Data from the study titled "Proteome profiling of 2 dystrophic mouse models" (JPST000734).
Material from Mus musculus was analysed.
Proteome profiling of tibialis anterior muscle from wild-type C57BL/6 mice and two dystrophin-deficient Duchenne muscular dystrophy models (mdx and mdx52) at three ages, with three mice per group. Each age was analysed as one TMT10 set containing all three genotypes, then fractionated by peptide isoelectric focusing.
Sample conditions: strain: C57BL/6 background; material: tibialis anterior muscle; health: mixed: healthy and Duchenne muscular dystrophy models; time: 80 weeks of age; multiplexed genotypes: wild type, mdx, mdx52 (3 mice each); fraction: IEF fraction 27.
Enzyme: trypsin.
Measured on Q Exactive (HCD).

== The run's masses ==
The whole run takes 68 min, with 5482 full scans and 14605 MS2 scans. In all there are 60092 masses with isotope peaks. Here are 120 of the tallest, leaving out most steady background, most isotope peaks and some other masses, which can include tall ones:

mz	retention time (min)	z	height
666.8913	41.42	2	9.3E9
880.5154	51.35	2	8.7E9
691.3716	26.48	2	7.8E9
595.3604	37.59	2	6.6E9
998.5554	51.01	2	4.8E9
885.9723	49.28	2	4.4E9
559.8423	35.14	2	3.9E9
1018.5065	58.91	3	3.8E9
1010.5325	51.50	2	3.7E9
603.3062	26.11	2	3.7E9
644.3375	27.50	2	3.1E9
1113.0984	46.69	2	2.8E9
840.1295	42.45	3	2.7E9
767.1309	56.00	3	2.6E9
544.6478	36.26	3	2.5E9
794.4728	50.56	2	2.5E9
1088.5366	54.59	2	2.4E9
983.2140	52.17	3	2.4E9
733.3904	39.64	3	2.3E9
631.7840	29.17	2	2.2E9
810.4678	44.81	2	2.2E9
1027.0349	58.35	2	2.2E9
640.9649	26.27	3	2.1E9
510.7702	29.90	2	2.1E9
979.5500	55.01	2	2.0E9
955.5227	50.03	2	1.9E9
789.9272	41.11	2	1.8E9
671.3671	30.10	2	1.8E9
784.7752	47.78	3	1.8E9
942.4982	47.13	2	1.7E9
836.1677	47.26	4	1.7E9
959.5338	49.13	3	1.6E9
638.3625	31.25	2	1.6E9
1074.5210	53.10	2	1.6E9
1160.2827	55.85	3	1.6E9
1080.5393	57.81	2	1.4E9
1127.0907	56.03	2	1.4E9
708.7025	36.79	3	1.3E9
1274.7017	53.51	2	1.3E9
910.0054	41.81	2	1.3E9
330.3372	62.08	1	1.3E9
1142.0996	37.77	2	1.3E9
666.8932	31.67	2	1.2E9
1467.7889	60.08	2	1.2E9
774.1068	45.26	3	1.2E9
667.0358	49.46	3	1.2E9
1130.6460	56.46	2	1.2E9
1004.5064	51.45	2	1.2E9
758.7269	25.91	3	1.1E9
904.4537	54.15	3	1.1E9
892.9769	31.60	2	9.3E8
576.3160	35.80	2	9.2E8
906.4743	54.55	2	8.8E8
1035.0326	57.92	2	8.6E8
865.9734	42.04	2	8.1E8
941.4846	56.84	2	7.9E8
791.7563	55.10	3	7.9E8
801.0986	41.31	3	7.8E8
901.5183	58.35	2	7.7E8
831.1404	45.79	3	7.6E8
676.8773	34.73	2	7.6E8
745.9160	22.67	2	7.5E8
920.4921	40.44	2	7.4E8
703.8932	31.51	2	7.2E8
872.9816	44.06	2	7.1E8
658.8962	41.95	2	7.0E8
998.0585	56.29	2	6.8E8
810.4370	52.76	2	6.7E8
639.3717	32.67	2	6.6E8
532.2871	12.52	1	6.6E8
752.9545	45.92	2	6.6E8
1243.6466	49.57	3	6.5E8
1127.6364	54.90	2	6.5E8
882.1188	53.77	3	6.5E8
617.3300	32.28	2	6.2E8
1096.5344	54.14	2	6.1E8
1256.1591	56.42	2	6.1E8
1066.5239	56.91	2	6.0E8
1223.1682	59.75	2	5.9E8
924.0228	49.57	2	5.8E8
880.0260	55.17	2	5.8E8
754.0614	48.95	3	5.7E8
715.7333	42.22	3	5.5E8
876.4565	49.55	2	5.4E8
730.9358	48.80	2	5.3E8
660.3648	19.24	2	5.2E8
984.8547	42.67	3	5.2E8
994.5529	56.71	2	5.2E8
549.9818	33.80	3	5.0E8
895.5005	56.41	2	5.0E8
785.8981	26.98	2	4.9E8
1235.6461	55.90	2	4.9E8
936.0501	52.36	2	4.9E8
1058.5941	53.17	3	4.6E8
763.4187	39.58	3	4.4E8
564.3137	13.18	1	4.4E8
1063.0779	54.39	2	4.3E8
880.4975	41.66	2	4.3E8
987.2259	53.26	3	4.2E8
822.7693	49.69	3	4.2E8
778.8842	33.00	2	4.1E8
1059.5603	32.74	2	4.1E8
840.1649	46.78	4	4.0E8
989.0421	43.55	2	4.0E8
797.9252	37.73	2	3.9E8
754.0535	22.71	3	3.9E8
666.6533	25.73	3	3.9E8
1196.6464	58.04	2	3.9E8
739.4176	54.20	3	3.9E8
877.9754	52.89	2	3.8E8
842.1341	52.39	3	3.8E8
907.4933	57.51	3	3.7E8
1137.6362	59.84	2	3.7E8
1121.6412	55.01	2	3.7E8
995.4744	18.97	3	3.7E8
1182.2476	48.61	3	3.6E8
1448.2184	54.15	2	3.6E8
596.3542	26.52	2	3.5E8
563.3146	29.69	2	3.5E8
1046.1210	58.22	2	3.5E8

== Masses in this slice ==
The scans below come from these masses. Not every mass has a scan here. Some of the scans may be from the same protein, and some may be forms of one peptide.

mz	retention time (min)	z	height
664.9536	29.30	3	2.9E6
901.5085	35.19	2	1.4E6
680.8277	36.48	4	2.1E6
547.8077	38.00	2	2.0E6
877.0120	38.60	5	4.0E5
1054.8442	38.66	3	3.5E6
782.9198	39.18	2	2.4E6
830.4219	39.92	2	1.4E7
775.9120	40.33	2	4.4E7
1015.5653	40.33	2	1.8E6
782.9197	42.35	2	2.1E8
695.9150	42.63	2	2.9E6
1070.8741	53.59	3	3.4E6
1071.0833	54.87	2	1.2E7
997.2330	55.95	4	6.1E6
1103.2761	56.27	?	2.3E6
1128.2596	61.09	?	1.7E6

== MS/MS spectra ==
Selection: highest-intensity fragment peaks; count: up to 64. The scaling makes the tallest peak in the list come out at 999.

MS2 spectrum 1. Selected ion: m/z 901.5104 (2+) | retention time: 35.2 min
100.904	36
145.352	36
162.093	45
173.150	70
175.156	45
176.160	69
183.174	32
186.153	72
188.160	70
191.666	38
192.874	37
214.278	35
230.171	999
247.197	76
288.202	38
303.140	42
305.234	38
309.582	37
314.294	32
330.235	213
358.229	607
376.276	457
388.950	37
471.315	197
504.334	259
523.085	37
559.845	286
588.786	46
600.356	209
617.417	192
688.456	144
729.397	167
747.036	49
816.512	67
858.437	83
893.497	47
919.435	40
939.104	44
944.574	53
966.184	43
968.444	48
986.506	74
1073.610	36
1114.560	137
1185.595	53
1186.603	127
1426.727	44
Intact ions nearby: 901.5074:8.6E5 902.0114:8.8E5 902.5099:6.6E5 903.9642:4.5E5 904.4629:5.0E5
Putative peptide: [TMT6plex]-QLEEEQQALQK[TMT6plex] (99%)
Source protein: Tropomyosin beta chain (Tpm2, P58774)
Fragment ions: 230.171 -> intact tag | 330.235 -> a1 | 358.229 -> b1 | 376.276 -> y1 | 471.315 -> b2 | 504.334 -> y2 | 600.356 -> b3 | 617.417 -> y3 | 688.456 -> y4 | 729.397 -> b4 | 816.512 -> y5 | 858.437 -> b5 | 944.574 -> y6 | 986.506 -> b6 | 1073.610 -> y7 | 1114.560 -> b7 | 1185.595 -> b8 | 1426.727 -> b10

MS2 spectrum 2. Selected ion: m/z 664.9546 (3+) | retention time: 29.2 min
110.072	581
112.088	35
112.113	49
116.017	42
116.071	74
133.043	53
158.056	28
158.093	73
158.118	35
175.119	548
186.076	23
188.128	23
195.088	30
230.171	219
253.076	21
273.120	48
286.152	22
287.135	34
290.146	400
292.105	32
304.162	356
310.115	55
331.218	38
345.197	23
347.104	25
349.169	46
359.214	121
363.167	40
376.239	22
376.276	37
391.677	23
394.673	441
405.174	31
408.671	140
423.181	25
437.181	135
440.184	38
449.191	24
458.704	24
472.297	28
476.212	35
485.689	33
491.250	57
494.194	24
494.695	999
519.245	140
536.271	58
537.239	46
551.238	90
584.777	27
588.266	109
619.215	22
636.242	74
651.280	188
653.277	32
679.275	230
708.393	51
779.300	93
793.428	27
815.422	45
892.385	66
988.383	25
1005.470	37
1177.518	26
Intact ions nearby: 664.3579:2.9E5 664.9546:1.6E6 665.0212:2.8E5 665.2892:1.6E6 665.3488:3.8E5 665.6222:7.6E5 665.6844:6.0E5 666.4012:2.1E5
Putative peptide: [TMT6plex]-EC[Carbamidomethyl]C[Carbamidomethyl]HGDLLE[Methyl]C[Carbamidomethyl]ADDR (90%)
Source protein: Albumin (Alb, P07724)
Fragment ions: 110.072 -> imm(H) | 112.088 -> imm(R-NH3) | 133.043 -> imm(C(cam)) | 158.093 -> y1-NH3 | 175.119 -> y1 | 195.088 -> int(HG) | 230.171 -> intact tag | 273.120 -> y2-NH3 | 290.146 -> y2 | 310.115 -> y5-NH3^2 | 331.218 -> a1 | 347.104 -> int(C[Carbamidomethyl]AD) | 359.214 -> b1 | 405.174 -> y3 | 408.671 -> b4^2 | 437.181 -> b5^2 | 476.212 -> y4 | 485.689 -> b6-H2O^2 | 491.250 -> a2 | 494.695 -> b6^2 | 519.245 -> b2 | 551.238 -> b7^2 | 619.215 -> y5-NH3 | 636.242 -> y5 | 651.280 -> a3 | 679.275 -> b3 | 779.300 -> y6 | 892.385 -> y7 | 988.383 -> b6 | 1005.470 -> y8 | 1177.518 -> y10

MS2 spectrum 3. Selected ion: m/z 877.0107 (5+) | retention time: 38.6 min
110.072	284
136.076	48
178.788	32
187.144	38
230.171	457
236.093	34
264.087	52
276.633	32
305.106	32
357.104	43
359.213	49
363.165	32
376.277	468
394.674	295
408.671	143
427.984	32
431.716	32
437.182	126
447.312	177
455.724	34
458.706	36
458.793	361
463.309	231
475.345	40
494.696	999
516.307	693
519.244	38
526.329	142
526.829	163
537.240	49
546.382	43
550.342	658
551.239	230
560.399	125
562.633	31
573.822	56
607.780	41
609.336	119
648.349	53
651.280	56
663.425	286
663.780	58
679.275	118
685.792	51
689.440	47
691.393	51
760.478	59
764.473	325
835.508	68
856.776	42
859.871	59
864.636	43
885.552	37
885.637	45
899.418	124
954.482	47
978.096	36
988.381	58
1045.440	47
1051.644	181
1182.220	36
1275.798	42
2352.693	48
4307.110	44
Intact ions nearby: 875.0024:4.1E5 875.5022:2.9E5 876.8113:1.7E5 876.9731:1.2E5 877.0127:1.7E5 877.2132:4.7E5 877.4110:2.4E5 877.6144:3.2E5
Putative peptide: [TMT6plex]-EC[Carbamidomethyl]C[Carbamidomethyl]HGDLLEC[Carbamidomethyl]ADDRAELAK[TMT6plex]YM[Oxidation]C[Carbamidomethyl]EN[Deamidated]QATISSK[TMT6plex] selected as M+2 (55%); else [TMT6plex]-EC[Carbamidomethyl]C[Carbamidomethyl]HGDLLEC[Carbamidomethyl]ADDRAELAK[TMT6plex]YM[Oxidation]C[Carbamidomethyl]ENQATISSK[TMT6plex] selected as M+3 (20%); else [TMT6plex]-EC[Carbamidomethyl]C[Carbamidomethyl]HGDLLEC[Carbamidomethyl]ADDRAELAK[TMT6plex]YM[Oxidation]C[Carbamidomethyl]ENQ[Deamidated]ATISSK[TMT6plex] selected as M+2 (15%)
Source protein: Albumin (Alb, P07724)
Fragment ions (first sequence): 110.072 -> imm(H) | 136.076 -> imm(Y) | 230.171 -> intact tag | 359.213 -> b1 | 376.277 -> y1 | 408.671 -> b4^2 | 437.182 -> b5^2 | 463.309 -> y2 | 494.696 -> b6^2 | 519.244 -> b2 | 550.342 -> y3 | 551.239 -> b7^2 | 607.780 -> b8^2 | 651.280 -> a3 | 663.425 -> y4 | 679.275 -> b3 | 764.473 -> y5 | 835.508 -> y6 | 988.381 -> b6

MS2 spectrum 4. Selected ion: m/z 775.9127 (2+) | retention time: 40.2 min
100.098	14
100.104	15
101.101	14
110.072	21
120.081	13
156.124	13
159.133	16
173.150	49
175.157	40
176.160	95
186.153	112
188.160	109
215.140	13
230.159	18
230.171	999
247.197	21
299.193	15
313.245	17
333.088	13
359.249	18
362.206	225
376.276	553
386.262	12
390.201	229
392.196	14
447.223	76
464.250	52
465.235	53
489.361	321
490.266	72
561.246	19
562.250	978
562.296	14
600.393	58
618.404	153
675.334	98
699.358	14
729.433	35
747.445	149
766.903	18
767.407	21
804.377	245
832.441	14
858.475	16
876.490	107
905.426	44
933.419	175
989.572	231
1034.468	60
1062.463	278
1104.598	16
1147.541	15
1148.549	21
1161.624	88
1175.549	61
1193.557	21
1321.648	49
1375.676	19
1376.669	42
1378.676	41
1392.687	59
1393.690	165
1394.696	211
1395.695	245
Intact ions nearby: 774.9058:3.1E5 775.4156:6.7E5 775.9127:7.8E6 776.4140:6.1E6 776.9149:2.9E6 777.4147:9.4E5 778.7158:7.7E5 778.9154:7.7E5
Putative peptide: [TMT6plex]-C[Carbamidomethyl]GDLEEELK[TMT6plex] (99%)
Source protein: Tropomyosin beta chain (Tpm2, P58774) (or a close relative)
Fragment ions: 230.171 -> intact tag | 359.249 -> y1-NH3 | 362.206 -> a1 | 376.276 -> y1 | 390.201 -> b1 | 447.223 -> b2 | 489.361 -> y2 | 562.250 -> b3 | 600.393 -> y3-H2O | 618.404 -> y3 | 675.334 -> b4 | 729.433 -> y4-H2O | 747.445 -> y4 | 766.903 -> p-H2O^2 | 767.407 -> p-H2O^2+i | 804.377 -> b5 | 858.475 -> y5-H2O | 876.490 -> y5 | 905.426 -> a6 | 933.419 -> b6 | 989.572 -> y6 | 1034.468 -> a7 | 1062.463 -> b7 | 1104.598 -> y7 | 1161.624 -> y8 | 1175.549 -> b8

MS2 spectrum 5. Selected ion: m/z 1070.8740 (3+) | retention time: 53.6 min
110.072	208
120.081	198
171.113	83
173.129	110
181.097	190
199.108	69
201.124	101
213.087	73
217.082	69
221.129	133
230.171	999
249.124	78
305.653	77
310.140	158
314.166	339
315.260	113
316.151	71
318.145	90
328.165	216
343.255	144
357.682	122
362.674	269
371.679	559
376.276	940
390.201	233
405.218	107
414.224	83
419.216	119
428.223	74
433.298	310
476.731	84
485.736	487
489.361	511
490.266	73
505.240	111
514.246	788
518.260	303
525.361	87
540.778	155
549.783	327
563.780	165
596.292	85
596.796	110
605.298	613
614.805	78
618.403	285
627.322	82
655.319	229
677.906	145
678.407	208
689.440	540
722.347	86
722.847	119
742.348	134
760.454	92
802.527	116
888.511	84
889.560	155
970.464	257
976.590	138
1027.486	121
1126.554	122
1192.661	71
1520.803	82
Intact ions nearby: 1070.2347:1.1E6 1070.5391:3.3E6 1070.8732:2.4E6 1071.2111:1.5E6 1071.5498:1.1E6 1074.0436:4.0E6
Putative peptide: [TMT6plex]-C[Carbamidomethyl]QHSLDGVTFSLDPTESESSIAELK[TMT6plex] selected as M+2 (99%)
Source protein: Dystonin (Dst, Q91ZU6)
Fragment ions: 110.072 -> imm(H) | 120.081 -> imm(F) | 171.113 -> int(PT-CO) | 173.129 -> int(SL-CO) | 181.097 -> int(PT-H2O) | 199.108 -> int(PT) | 201.124 -> int(SL) | 213.087 -> int(DP) | 217.082 -> int(ES) | 221.129 -> int(TF-CO) | 230.171 -> intact tag | 249.124 -> int(TF) | 316.151 -> int(SLD) | 328.165 -> b3^2 | 362.674 -> b4-H2O^2 | 371.679 -> b4^2 | 376.276 -> y1 | 390.201 -> b1 | 419.216 -> b5-H2O^2 | 428.223 -> b5^2 | 476.731 -> b6-H2O^2 | 485.736 -> b6^2 | 489.361 -> y2 | 490.266 -> a2 | 505.240 -> b7-H2O^2 | 514.246 -> b7^2 | 518.260 -> b2 | 563.780 -> b8^2 | 605.298 -> b9-H2O^2 | 618.403 -> y3 | 627.322 -> a3 | 655.319 -> b3 | 689.440 -> y4 | 722.347 -> b11-H2O^2 | 722.847 -> b11-NH3^2 | 742.348 -> b4 | 802.527 -> y5 | 889.560 -> y6 | 970.464 -> b6 | 976.590 -> y7 | 1027.486 -> b7 | 1126.554 -> b8 | 1192.661 -> y9

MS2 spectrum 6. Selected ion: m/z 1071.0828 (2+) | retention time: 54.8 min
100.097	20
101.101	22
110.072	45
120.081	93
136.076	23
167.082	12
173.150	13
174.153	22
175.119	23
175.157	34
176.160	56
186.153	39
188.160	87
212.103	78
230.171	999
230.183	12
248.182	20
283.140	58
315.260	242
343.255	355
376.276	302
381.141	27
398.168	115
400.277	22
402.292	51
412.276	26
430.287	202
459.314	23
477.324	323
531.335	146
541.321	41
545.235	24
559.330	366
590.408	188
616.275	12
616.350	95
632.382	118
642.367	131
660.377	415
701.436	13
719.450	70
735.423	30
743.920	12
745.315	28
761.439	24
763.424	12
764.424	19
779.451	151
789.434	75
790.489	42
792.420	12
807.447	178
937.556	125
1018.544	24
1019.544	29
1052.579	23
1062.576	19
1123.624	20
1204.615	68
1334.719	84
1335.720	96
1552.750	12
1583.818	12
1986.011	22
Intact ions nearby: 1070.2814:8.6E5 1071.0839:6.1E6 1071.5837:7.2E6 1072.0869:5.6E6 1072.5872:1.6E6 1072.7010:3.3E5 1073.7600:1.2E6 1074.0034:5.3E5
Putative peptide: [TMT6plex]-LSQ[Deamidated]TFPNADFAEITK[TMT6plex] (99%)
Source protein: Albumin (Alb, P07724)
Fragment ions: 120.081 -> imm(F) | 212.103 -> int(PN) | 230.171 -> intact tag | 283.140 -> int(PNA) | 315.260 -> a1 | 343.255 -> b1 | 376.276 -> y1 | 398.168 -> int(PNAD) | 402.292 -> a2 | 412.276 -> b2-H2O | 430.287 -> b2 | 459.314 -> y2-H2O | 477.324 -> y2 | 531.335 -> a3 | 541.321 -> b3-H2O | 545.235 -> int(PNADF) | 559.330 -> b3 | 590.408 -> y3 | 616.275 -> int(PNADFA) | 632.382 -> a4 | 642.367 -> b4-H2O | 660.377 -> b4 | 701.436 -> y4-H2O | 719.450 -> y4 | 779.451 -> a5 | 789.434 -> b5-H2O | 790.489 -> y5 | 807.447 -> b5 | 937.556 -> y6 | 1018.544 -> b7 | 1019.544 -> b7+i | 1052.579 -> y7 | 1062.576 -> p-NH3^2 | 1123.624 -> y8 | 1204.615 -> b9 | 1334.719 -> y10 | 1335.720 -> y10+i

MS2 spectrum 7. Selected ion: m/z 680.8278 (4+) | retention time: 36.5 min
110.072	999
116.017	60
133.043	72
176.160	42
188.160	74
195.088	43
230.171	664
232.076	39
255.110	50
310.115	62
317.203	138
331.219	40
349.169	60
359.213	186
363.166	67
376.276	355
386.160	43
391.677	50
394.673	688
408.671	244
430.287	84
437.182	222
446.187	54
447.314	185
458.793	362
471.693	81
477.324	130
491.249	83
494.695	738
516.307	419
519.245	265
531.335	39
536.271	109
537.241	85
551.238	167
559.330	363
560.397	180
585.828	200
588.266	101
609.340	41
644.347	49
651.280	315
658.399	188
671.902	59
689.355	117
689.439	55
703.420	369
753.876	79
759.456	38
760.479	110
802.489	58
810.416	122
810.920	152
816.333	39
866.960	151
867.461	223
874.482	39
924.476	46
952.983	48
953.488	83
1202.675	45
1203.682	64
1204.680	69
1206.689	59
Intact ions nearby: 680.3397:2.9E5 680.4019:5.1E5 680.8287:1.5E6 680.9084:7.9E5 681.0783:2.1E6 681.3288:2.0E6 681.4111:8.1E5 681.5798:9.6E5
Against scan 2, this peptide measures about 727.44 Da heavier. Shared peaks include that scan's b1, b2, b4^2, b5^2, b6^2 and b7^2.
Putative peptide: [TMT6plex]-EC[Carbamidomethyl]C[Carbamidomethyl]HGDLLEC[Carbamidomethyl]ADDRAELAK[TMT6plex] (99%)
Source protein: Albumin (Alb, P07724)
Fragment ions: 110.072 -> imm(H) | 133.043 -> imm(C(cam)) | 195.088 -> int(HG) | 230.171 -> intact tag | 232.076 -> int(C[Carbamidomethyl]A) | 310.115 -> int(HGD) | 331.219 -> a1 | 359.213 -> b1 | 376.276 -> y1 | 408.671 -> b4^2 | 430.287 -> y2-NH3 | 437.182 -> b5^2 | 447.314 -> y2 | 458.793 -> y6^2 | 491.249 -> a2 | 494.695 -> b6^2 | 516.307 -> y7^2 | 519.245 -> b2 | 551.238 -> b7^2 | 560.397 -> y3 | 609.340 -> y9^2 | 651.280 -> a3 | 689.355 -> y10^2 | 689.439 -> y4 | 753.876 -> y11^2 | 760.479 -> y5 | 810.416 -> y12^2 | 810.920 -> y12^2+i | 816.333 -> b4 | 866.960 -> y13^2 | 867.461 -> y13^2+i | 924.476 -> y14^2 | 952.983 -> y15^2 | 953.488 -> y15^2+i

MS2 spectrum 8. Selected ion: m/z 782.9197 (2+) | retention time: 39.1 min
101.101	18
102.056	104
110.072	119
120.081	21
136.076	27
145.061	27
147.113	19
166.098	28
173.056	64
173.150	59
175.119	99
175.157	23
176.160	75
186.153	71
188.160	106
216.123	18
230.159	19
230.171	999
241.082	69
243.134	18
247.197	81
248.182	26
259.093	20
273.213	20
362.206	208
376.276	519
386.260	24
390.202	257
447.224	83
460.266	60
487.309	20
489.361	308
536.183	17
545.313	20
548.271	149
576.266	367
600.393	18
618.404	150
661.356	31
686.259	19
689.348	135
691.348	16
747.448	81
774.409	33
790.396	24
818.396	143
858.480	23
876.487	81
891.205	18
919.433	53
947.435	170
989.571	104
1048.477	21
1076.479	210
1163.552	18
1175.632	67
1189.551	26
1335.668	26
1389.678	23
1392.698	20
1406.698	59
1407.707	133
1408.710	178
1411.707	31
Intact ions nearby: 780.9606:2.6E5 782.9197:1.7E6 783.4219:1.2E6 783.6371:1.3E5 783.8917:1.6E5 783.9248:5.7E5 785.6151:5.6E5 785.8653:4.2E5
Putative peptide: unidentified

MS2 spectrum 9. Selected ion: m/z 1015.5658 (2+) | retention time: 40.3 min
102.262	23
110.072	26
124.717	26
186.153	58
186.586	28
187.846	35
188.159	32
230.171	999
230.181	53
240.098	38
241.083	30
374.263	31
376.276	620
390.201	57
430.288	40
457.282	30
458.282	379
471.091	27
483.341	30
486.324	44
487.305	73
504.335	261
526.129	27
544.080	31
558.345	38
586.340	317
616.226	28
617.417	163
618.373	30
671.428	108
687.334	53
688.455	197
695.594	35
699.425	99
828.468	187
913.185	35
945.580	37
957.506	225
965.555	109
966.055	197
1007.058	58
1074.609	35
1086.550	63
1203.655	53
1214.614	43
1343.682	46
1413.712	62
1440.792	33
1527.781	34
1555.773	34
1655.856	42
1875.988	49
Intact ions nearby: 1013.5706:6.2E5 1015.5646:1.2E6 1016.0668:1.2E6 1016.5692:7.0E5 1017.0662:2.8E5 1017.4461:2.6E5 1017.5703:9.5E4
Against scan 1, this peptide measures about 228.11 Da heavier. Recurring here: scan 1's y1, y2, y3 and y4. Moved by the same mass: scan 1's b1 to 586.340 (b2 here), b2 to 699.425 (b3 here), b3 to 828.468 (b4 here), b4 to 957.506 (b5 here), b5 to 1086.550 (b6 here).
Putative peptide: [TMT6plex]-K[Succinyl]QLEEEQQALQK[TMT6plex] (90%)
Source protein: Tropomyosin beta chain (Tpm2, P58774)
Fragment ions: 230.171 -> intact tag | 376.276 -> y1 | 430.288 -> a1 | 458.282 -> b1 | 486.324 -> y2-H2O | 487.305 -> y2-NH3 | 504.335 -> y2 | 558.345 -> a2 | 586.340 -> b2 | 617.417 -> y3 | 671.428 -> a3 | 688.455 -> y4 | 699.425 -> b3 | 828.468 -> b4 | 957.506 -> b5 | 1007.058 -> p-NH3^2 | 1086.550 -> b6 | 1214.614 -> b7 | 1413.712 -> b9

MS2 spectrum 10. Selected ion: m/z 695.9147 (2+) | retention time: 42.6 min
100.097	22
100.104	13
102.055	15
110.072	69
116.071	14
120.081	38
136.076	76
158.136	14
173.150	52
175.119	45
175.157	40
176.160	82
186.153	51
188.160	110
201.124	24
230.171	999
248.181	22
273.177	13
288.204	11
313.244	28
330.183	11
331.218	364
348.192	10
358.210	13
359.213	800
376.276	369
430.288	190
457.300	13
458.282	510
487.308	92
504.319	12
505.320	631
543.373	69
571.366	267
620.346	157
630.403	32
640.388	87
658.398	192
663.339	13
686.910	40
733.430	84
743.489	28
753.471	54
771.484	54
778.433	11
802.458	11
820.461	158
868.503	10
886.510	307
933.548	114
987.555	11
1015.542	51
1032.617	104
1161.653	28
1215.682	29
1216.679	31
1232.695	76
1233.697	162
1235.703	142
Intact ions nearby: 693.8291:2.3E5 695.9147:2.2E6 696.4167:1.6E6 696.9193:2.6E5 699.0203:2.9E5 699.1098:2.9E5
Putative peptide: [TMT6plex]-EVLSLDEK[TMT6plex] (99%)
Source protein: Glutamine--fructose-6-phosphate aminotransferase [isomerizing] 2 (Gfpt2, Q9Z2Z9)
Fragment ions: 102.055 -> imm(E) | 201.124 -> int(LS) | 230.171 -> intact tag | 331.218 -> a1 | 358.210 -> y4-H2O^2 | 359.213 -> b1 | 376.276 -> y1 | 430.288 -> a2 | 458.282 -> b2 | 487.308 -> y2-H2O | 505.320 -> y2 | 543.373 -> a3 | 571.366 -> b3 | 620.346 -> y3 | 630.403 -> a4 | 640.388 -> b4-H2O | 658.398 -> b4 | 686.910 -> p-H2O^2 | 733.430 -> y4 | 743.489 -> a5 | 753.471 -> b5-H2O | 771.484 -> b5 | 802.458 -> y5-H2O | 820.461 -> y5 | 868.503 -> b6-H2O | 886.510 -> b6 | 933.548 -> y6 | 1032.617 -> y7

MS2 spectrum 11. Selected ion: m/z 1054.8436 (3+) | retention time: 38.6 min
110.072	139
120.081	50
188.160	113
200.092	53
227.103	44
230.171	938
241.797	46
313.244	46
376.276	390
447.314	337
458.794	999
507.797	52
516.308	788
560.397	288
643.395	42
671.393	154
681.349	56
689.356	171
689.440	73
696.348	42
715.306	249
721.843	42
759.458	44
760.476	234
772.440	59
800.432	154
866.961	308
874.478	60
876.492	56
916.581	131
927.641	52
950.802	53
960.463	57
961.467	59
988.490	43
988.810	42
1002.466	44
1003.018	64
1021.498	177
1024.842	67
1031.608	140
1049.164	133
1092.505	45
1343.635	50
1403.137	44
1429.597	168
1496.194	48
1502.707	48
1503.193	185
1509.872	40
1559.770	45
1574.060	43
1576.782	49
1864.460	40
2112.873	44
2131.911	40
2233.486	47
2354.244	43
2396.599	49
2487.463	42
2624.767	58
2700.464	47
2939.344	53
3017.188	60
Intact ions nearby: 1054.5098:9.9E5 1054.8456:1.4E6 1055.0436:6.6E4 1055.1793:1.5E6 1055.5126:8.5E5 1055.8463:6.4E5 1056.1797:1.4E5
Putative peptide: [TMT6plex]-VNK[Succinyl]EC[Carbamidomethyl]C[Carbamidomethyl]HGDLLEC[Carbamidomethyl]ADDRAELAK[TMT6plex] selected as M+1 (90%)
Source protein: Albumin (Alb, P07724)
Fragment ions: 110.072 -> imm(H) | 230.171 -> intact tag | 376.276 -> y1 | 447.314 -> y2 | 458.794 -> y6^2 | 507.797 -> y7-NH3^2 | 516.308 -> y7^2 | 560.397 -> y3 | 643.395 -> a3 | 671.393 -> b3 | 689.356 -> y10^2 | 689.440 -> y4 | 715.306 -> b9^2 | 760.476 -> y5 | 772.440 -> a4 | 800.432 -> b4 | 866.961 -> y13^2 | 916.581 -> y6 | 960.463 -> b5 | 961.467 -> b5+i | 1031.608 -> y7 | 1429.597 -> b9 | 2112.873 -> b15-H2O

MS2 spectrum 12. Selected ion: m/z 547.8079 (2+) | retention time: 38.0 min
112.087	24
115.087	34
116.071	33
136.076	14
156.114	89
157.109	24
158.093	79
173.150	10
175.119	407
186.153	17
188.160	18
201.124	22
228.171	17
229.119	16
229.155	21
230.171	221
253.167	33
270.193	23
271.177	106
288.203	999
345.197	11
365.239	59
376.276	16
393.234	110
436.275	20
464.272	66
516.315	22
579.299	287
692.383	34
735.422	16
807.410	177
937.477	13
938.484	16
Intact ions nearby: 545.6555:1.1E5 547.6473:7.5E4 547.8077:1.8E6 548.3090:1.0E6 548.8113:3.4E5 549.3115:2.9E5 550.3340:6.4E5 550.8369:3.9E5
Putative peptide: [TMT6plex]-YADIDIR (99%)
Source protein: Kinase D-interacting substrate of 220 kDa (Kidins220, E9Q9B7)
Fragment ions: 112.087 -> imm(R-NH3) | 136.076 -> imm(Y) | 157.109 -> y1-H2O | 158.093 -> y1-NH3 | 175.119 -> y1 | 201.124 -> int(DI-CO) | 229.119 -> int(DI) | 230.171 -> intact tag | 270.193 -> y2-H2O | 271.177 -> y2-NH3 | 288.203 -> y2 | 365.239 -> a1 | 393.234 -> b1 | 436.275 -> a2 | 464.272 -> b2 | 516.315 -> y4 | 579.299 -> b3 | 692.383 -> b4 | 807.410 -> b5

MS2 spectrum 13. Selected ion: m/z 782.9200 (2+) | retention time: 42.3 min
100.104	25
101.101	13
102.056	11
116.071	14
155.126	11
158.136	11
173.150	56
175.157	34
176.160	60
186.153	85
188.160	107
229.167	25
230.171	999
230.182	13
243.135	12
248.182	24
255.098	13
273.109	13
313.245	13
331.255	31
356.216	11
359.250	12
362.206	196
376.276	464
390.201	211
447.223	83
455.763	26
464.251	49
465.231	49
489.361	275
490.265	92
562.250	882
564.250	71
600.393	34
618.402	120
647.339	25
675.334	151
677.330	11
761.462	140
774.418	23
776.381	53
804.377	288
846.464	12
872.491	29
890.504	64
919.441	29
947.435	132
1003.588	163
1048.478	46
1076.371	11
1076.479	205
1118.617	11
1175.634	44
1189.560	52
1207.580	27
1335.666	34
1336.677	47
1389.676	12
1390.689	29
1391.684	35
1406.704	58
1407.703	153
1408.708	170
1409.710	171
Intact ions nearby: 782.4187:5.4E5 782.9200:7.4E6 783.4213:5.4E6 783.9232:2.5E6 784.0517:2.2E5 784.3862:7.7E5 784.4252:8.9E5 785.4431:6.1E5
Compared with scan 4, the neutral mass is about 14.01 Da heavier. The peaks in common include that scan's b1, b2, b3, b4, b5, y1, y2 and y3. Moved by the same mass: that scan's b6 to 947.435, b7 to 1076.479, b8 to 1189.560, y4 to 761.462, y5 to 890.504.
Putative peptide: [TMT6plex]-C[Carbamidomethyl]GDLEE[Methyl]ELK[TMT6plex] (90%)
Source protein: Tropomyosin beta chain (Tpm2, P58774) (or a close relative)
Fragment ions: 102.056 -> imm(E) | 230.171 -> intact tag | 243.135 -> int(LE) | 255.098 -> int(EE[Methyl]-H2O) | 273.109 -> int(EE[Methyl]) | 359.250 -> y1-NH3 | 362.206 -> a1 | 376.276 -> y1 | 390.201 -> b1 | 447.223 -> b2 | 489.361 -> y2 | 562.250 -> b3 | 600.393 -> y3-H2O | 618.402 -> y3 | 647.339 -> a4 | 675.334 -> b4 | 761.462 -> y4 | 776.381 -> a5 | 804.377 -> b5 | 872.491 -> y5-H2O | 890.504 -> y5 | 919.441 -> a6 | 947.435 -> b6 | 1003.588 -> y6 | 1048.478 -> a7 | 1076.479 -> b7 | 1118.617 -> y7 | 1175.634 -> y8 | 1189.560 -> b8

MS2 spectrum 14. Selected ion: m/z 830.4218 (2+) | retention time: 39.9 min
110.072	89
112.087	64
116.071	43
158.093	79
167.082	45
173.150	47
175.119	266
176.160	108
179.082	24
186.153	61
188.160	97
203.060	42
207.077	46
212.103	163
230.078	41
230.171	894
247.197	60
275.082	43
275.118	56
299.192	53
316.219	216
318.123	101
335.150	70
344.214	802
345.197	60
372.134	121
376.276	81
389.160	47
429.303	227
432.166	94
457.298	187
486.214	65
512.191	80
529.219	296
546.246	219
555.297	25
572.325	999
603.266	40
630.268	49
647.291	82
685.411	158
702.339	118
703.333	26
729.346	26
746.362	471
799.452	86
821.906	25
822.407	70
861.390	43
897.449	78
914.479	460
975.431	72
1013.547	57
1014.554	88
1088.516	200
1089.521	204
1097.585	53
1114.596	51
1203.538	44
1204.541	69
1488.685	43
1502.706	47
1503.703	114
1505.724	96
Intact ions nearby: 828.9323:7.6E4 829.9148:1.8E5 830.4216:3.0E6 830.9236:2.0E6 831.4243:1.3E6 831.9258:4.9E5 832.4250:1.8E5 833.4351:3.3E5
Putative peptide: [TMT6plex]-NIDINDVTPNC[Carbamidomethyl]R (99%)
Source protein: 26S proteasome regulatory subunit 8 (Psmc5, P62196)
Fragment ions: 112.087 -> imm(R-NH3) | 158.093 -> y1-NH3 | 175.119 -> y1 | 212.103 -> int(PN) | 230.078 -> int(ND) | 230.171 -> intact tag | 275.082 -> int(NC[Carbamidomethyl]) | 316.219 -> a1 | 318.123 -> y2-NH3 | 335.150 -> y2 | 344.214 -> b1 | 372.134 -> int(PNC[Carbamidomethyl]) | 429.303 -> a2 | 432.166 -> y3-NH3 | 457.298 -> b2 | 529.219 -> y4-NH3 | 546.246 -> y4 | 555.297 -> b3-NH3 | 572.325 -> b3 | 630.268 -> y5-NH3 | 647.291 -> y5 | 685.411 -> b4 | 746.362 -> y6 | 799.452 -> b5 | 821.906 -> p-NH3^2 | 861.390 -> y7 | 897.449 -> b6-NH3 | 914.479 -> b6 | 975.431 -> y8 | 1013.547 -> b7 | 1088.516 -> y9 | 1089.521 -> y9+i | 1114.596 -> b8 | 1203.538 -> y10

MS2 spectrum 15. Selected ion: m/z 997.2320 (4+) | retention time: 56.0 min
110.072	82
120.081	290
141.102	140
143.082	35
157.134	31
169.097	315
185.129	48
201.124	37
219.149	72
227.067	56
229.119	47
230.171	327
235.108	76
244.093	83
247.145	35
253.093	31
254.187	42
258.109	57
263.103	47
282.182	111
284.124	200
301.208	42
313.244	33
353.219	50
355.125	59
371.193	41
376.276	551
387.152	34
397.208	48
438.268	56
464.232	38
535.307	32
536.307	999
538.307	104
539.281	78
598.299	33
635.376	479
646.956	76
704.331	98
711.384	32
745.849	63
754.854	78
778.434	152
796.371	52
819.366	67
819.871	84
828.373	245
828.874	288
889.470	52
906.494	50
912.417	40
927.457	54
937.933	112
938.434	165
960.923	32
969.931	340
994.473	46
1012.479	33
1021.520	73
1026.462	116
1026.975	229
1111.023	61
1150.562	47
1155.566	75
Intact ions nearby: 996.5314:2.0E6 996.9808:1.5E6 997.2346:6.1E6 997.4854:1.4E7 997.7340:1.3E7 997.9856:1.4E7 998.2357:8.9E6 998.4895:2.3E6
Putative peptide: [TMT6plex]-AHC[Carbamidomethyl]LSEVEHDTM[Oxidation]PADLPAIAADFVEDQE[Methyl]VC[Carbamidomethyl]K[TMT6plex] (90%)
Source protein: Albumin (Alb, P07724)
Fragment ions: 110.072 -> imm(H) | 120.081 -> imm(F) | 141.102 -> int(PA-CO) | 143.082 -> int(AA) | 157.134 -> int(AI-CO) | 169.097 -> int(PA) | 185.129 -> int(AI) | 201.124 -> int(LS) | 219.149 -> int(FV-CO) | 229.119 -> int(EV) | 230.171 -> intact tag | 235.108 -> int(DF-CO) | 244.093 -> int(DQ) | 247.145 -> int(FV) | 253.093 -> int(HD) | 258.109 -> int(AAD) | 263.103 -> int(DF) | 282.182 -> int(LPA) | 284.124 -> int(PAD) | 301.208 -> b1 | 353.219 -> int(PAIA) | 371.193 -> int(QE[Methyl]V) | 376.276 -> y1 | 387.152 -> int(DQE[Methyl]) | 397.208 -> int(PADL) | 438.268 -> b2 | 464.232 -> b6^2 | 536.307 -> y2 | 539.281 -> int(PAIAAD) | 598.299 -> b3 | 635.376 -> y3 | 646.956 -> b15^3 | 704.331 -> b10^2 | 711.384 -> b4 | 745.849 -> b11-H2O^2 | 754.854 -> b11^2 | 778.434 -> y4 | 819.366 -> b12-H2O^2 | 819.871 -> b12-H2O^2+i | 828.373 -> b12^2 | 828.874 -> b12^2+i | 889.470 -> y5-NH3 | 906.494 -> y5 | 912.417 -> b14^2 | 927.457 -> b6 | 960.923 -> b15-H2O^2 | 969.931 -> b15^2 | 1021.520 -> y6 | 1150.562 -> y7 | 1155.566 -> b8

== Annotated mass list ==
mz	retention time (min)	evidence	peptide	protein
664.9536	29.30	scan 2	[TMT6plex]-EC[Carbamidomethyl]C[Carbamidomethyl]HGDLLE[Methyl]C[Carbamidomethyl]ADDR	Alb
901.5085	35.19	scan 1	[TMT6plex]-QLEEEQQALQK[TMT6plex]	Tpm2
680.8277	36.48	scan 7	[TMT6plex]-EC[Carbamidomethyl]C[Carbamidomethyl]HGDLLEC[Carbamidomethyl]ADDRAELAK[TMT6plex]	Alb
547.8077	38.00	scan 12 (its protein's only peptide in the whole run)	[TMT6plex]-YADIDIR	Kidins220 (rests on one peptide)
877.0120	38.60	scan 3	[TMT6plex]-EC[Carbamidomethyl]C[Carbamidomethyl]HGDLLEC[Carbamidomethyl]ADDRAELAK[TMT6plex]YM[Oxidation]C[Carbamidomethyl]EN[Deamidated]QATISSK[TMT6plex] selected as M+2 (uncertain)	Alb
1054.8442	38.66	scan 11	[TMT6plex]-VNK[Succinyl]EC[Carbamidomethyl]C[Carbamidomethyl]HGDLLEC[Carbamidomethyl]ADDRAELAK[TMT6plex] selected as M+1	Alb
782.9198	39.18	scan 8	not assigned	-
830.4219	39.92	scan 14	[TMT6plex]-NIDINDVTPNC[Carbamidomethyl]R	Psmc5
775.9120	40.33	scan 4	[TMT6plex]-C[Carbamidomethyl]GDLEEELK[TMT6plex]	Tpm2 (or a close relative)
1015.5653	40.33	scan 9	[TMT6plex]-K[Succinyl]QLEEEQQALQK[TMT6plex]	Tpm2
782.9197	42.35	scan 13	[TMT6plex]-C[Carbamidomethyl]GDLEE[Methyl]ELK[TMT6plex]	Tpm2 (or a close relative)
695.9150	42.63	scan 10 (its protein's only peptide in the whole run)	[TMT6plex]-EVLSLDEK[TMT6plex]	Gfpt2 (rests on one peptide)
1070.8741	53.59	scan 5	[TMT6plex]-C[Carbamidomethyl]QHSLDGVTFSLDPTESESSIAELK[TMT6plex] selected as M+2	Dst
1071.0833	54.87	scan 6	[TMT6plex]-LSQ[Deamidated]TFPNADFAEITK[TMT6plex]	Alb
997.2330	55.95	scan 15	[TMT6plex]-AHC[Carbamidomethyl]LSEVEHDTM[Oxidation]PADLPAIAADFVEDQE[Methyl]VC[Carbamidomethyl]K[TMT6plex]	Alb
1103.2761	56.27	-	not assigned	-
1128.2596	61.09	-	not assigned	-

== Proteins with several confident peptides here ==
- Scans 1, 4, 9 and 13: 3 peptides of Tropomyosin beta chain (Tpm2, P58774). These scans cover residues 37-48 and 190-198 of its 284 residues. 1 of the peptides could also come from a close relative.
- Scans 2, 3, 6, 7, 11 and 15: 6 peptides of Albumin (Alb, P07724). These scans cover residues 243-257, 265-298 and 311-341 of its 608 residues.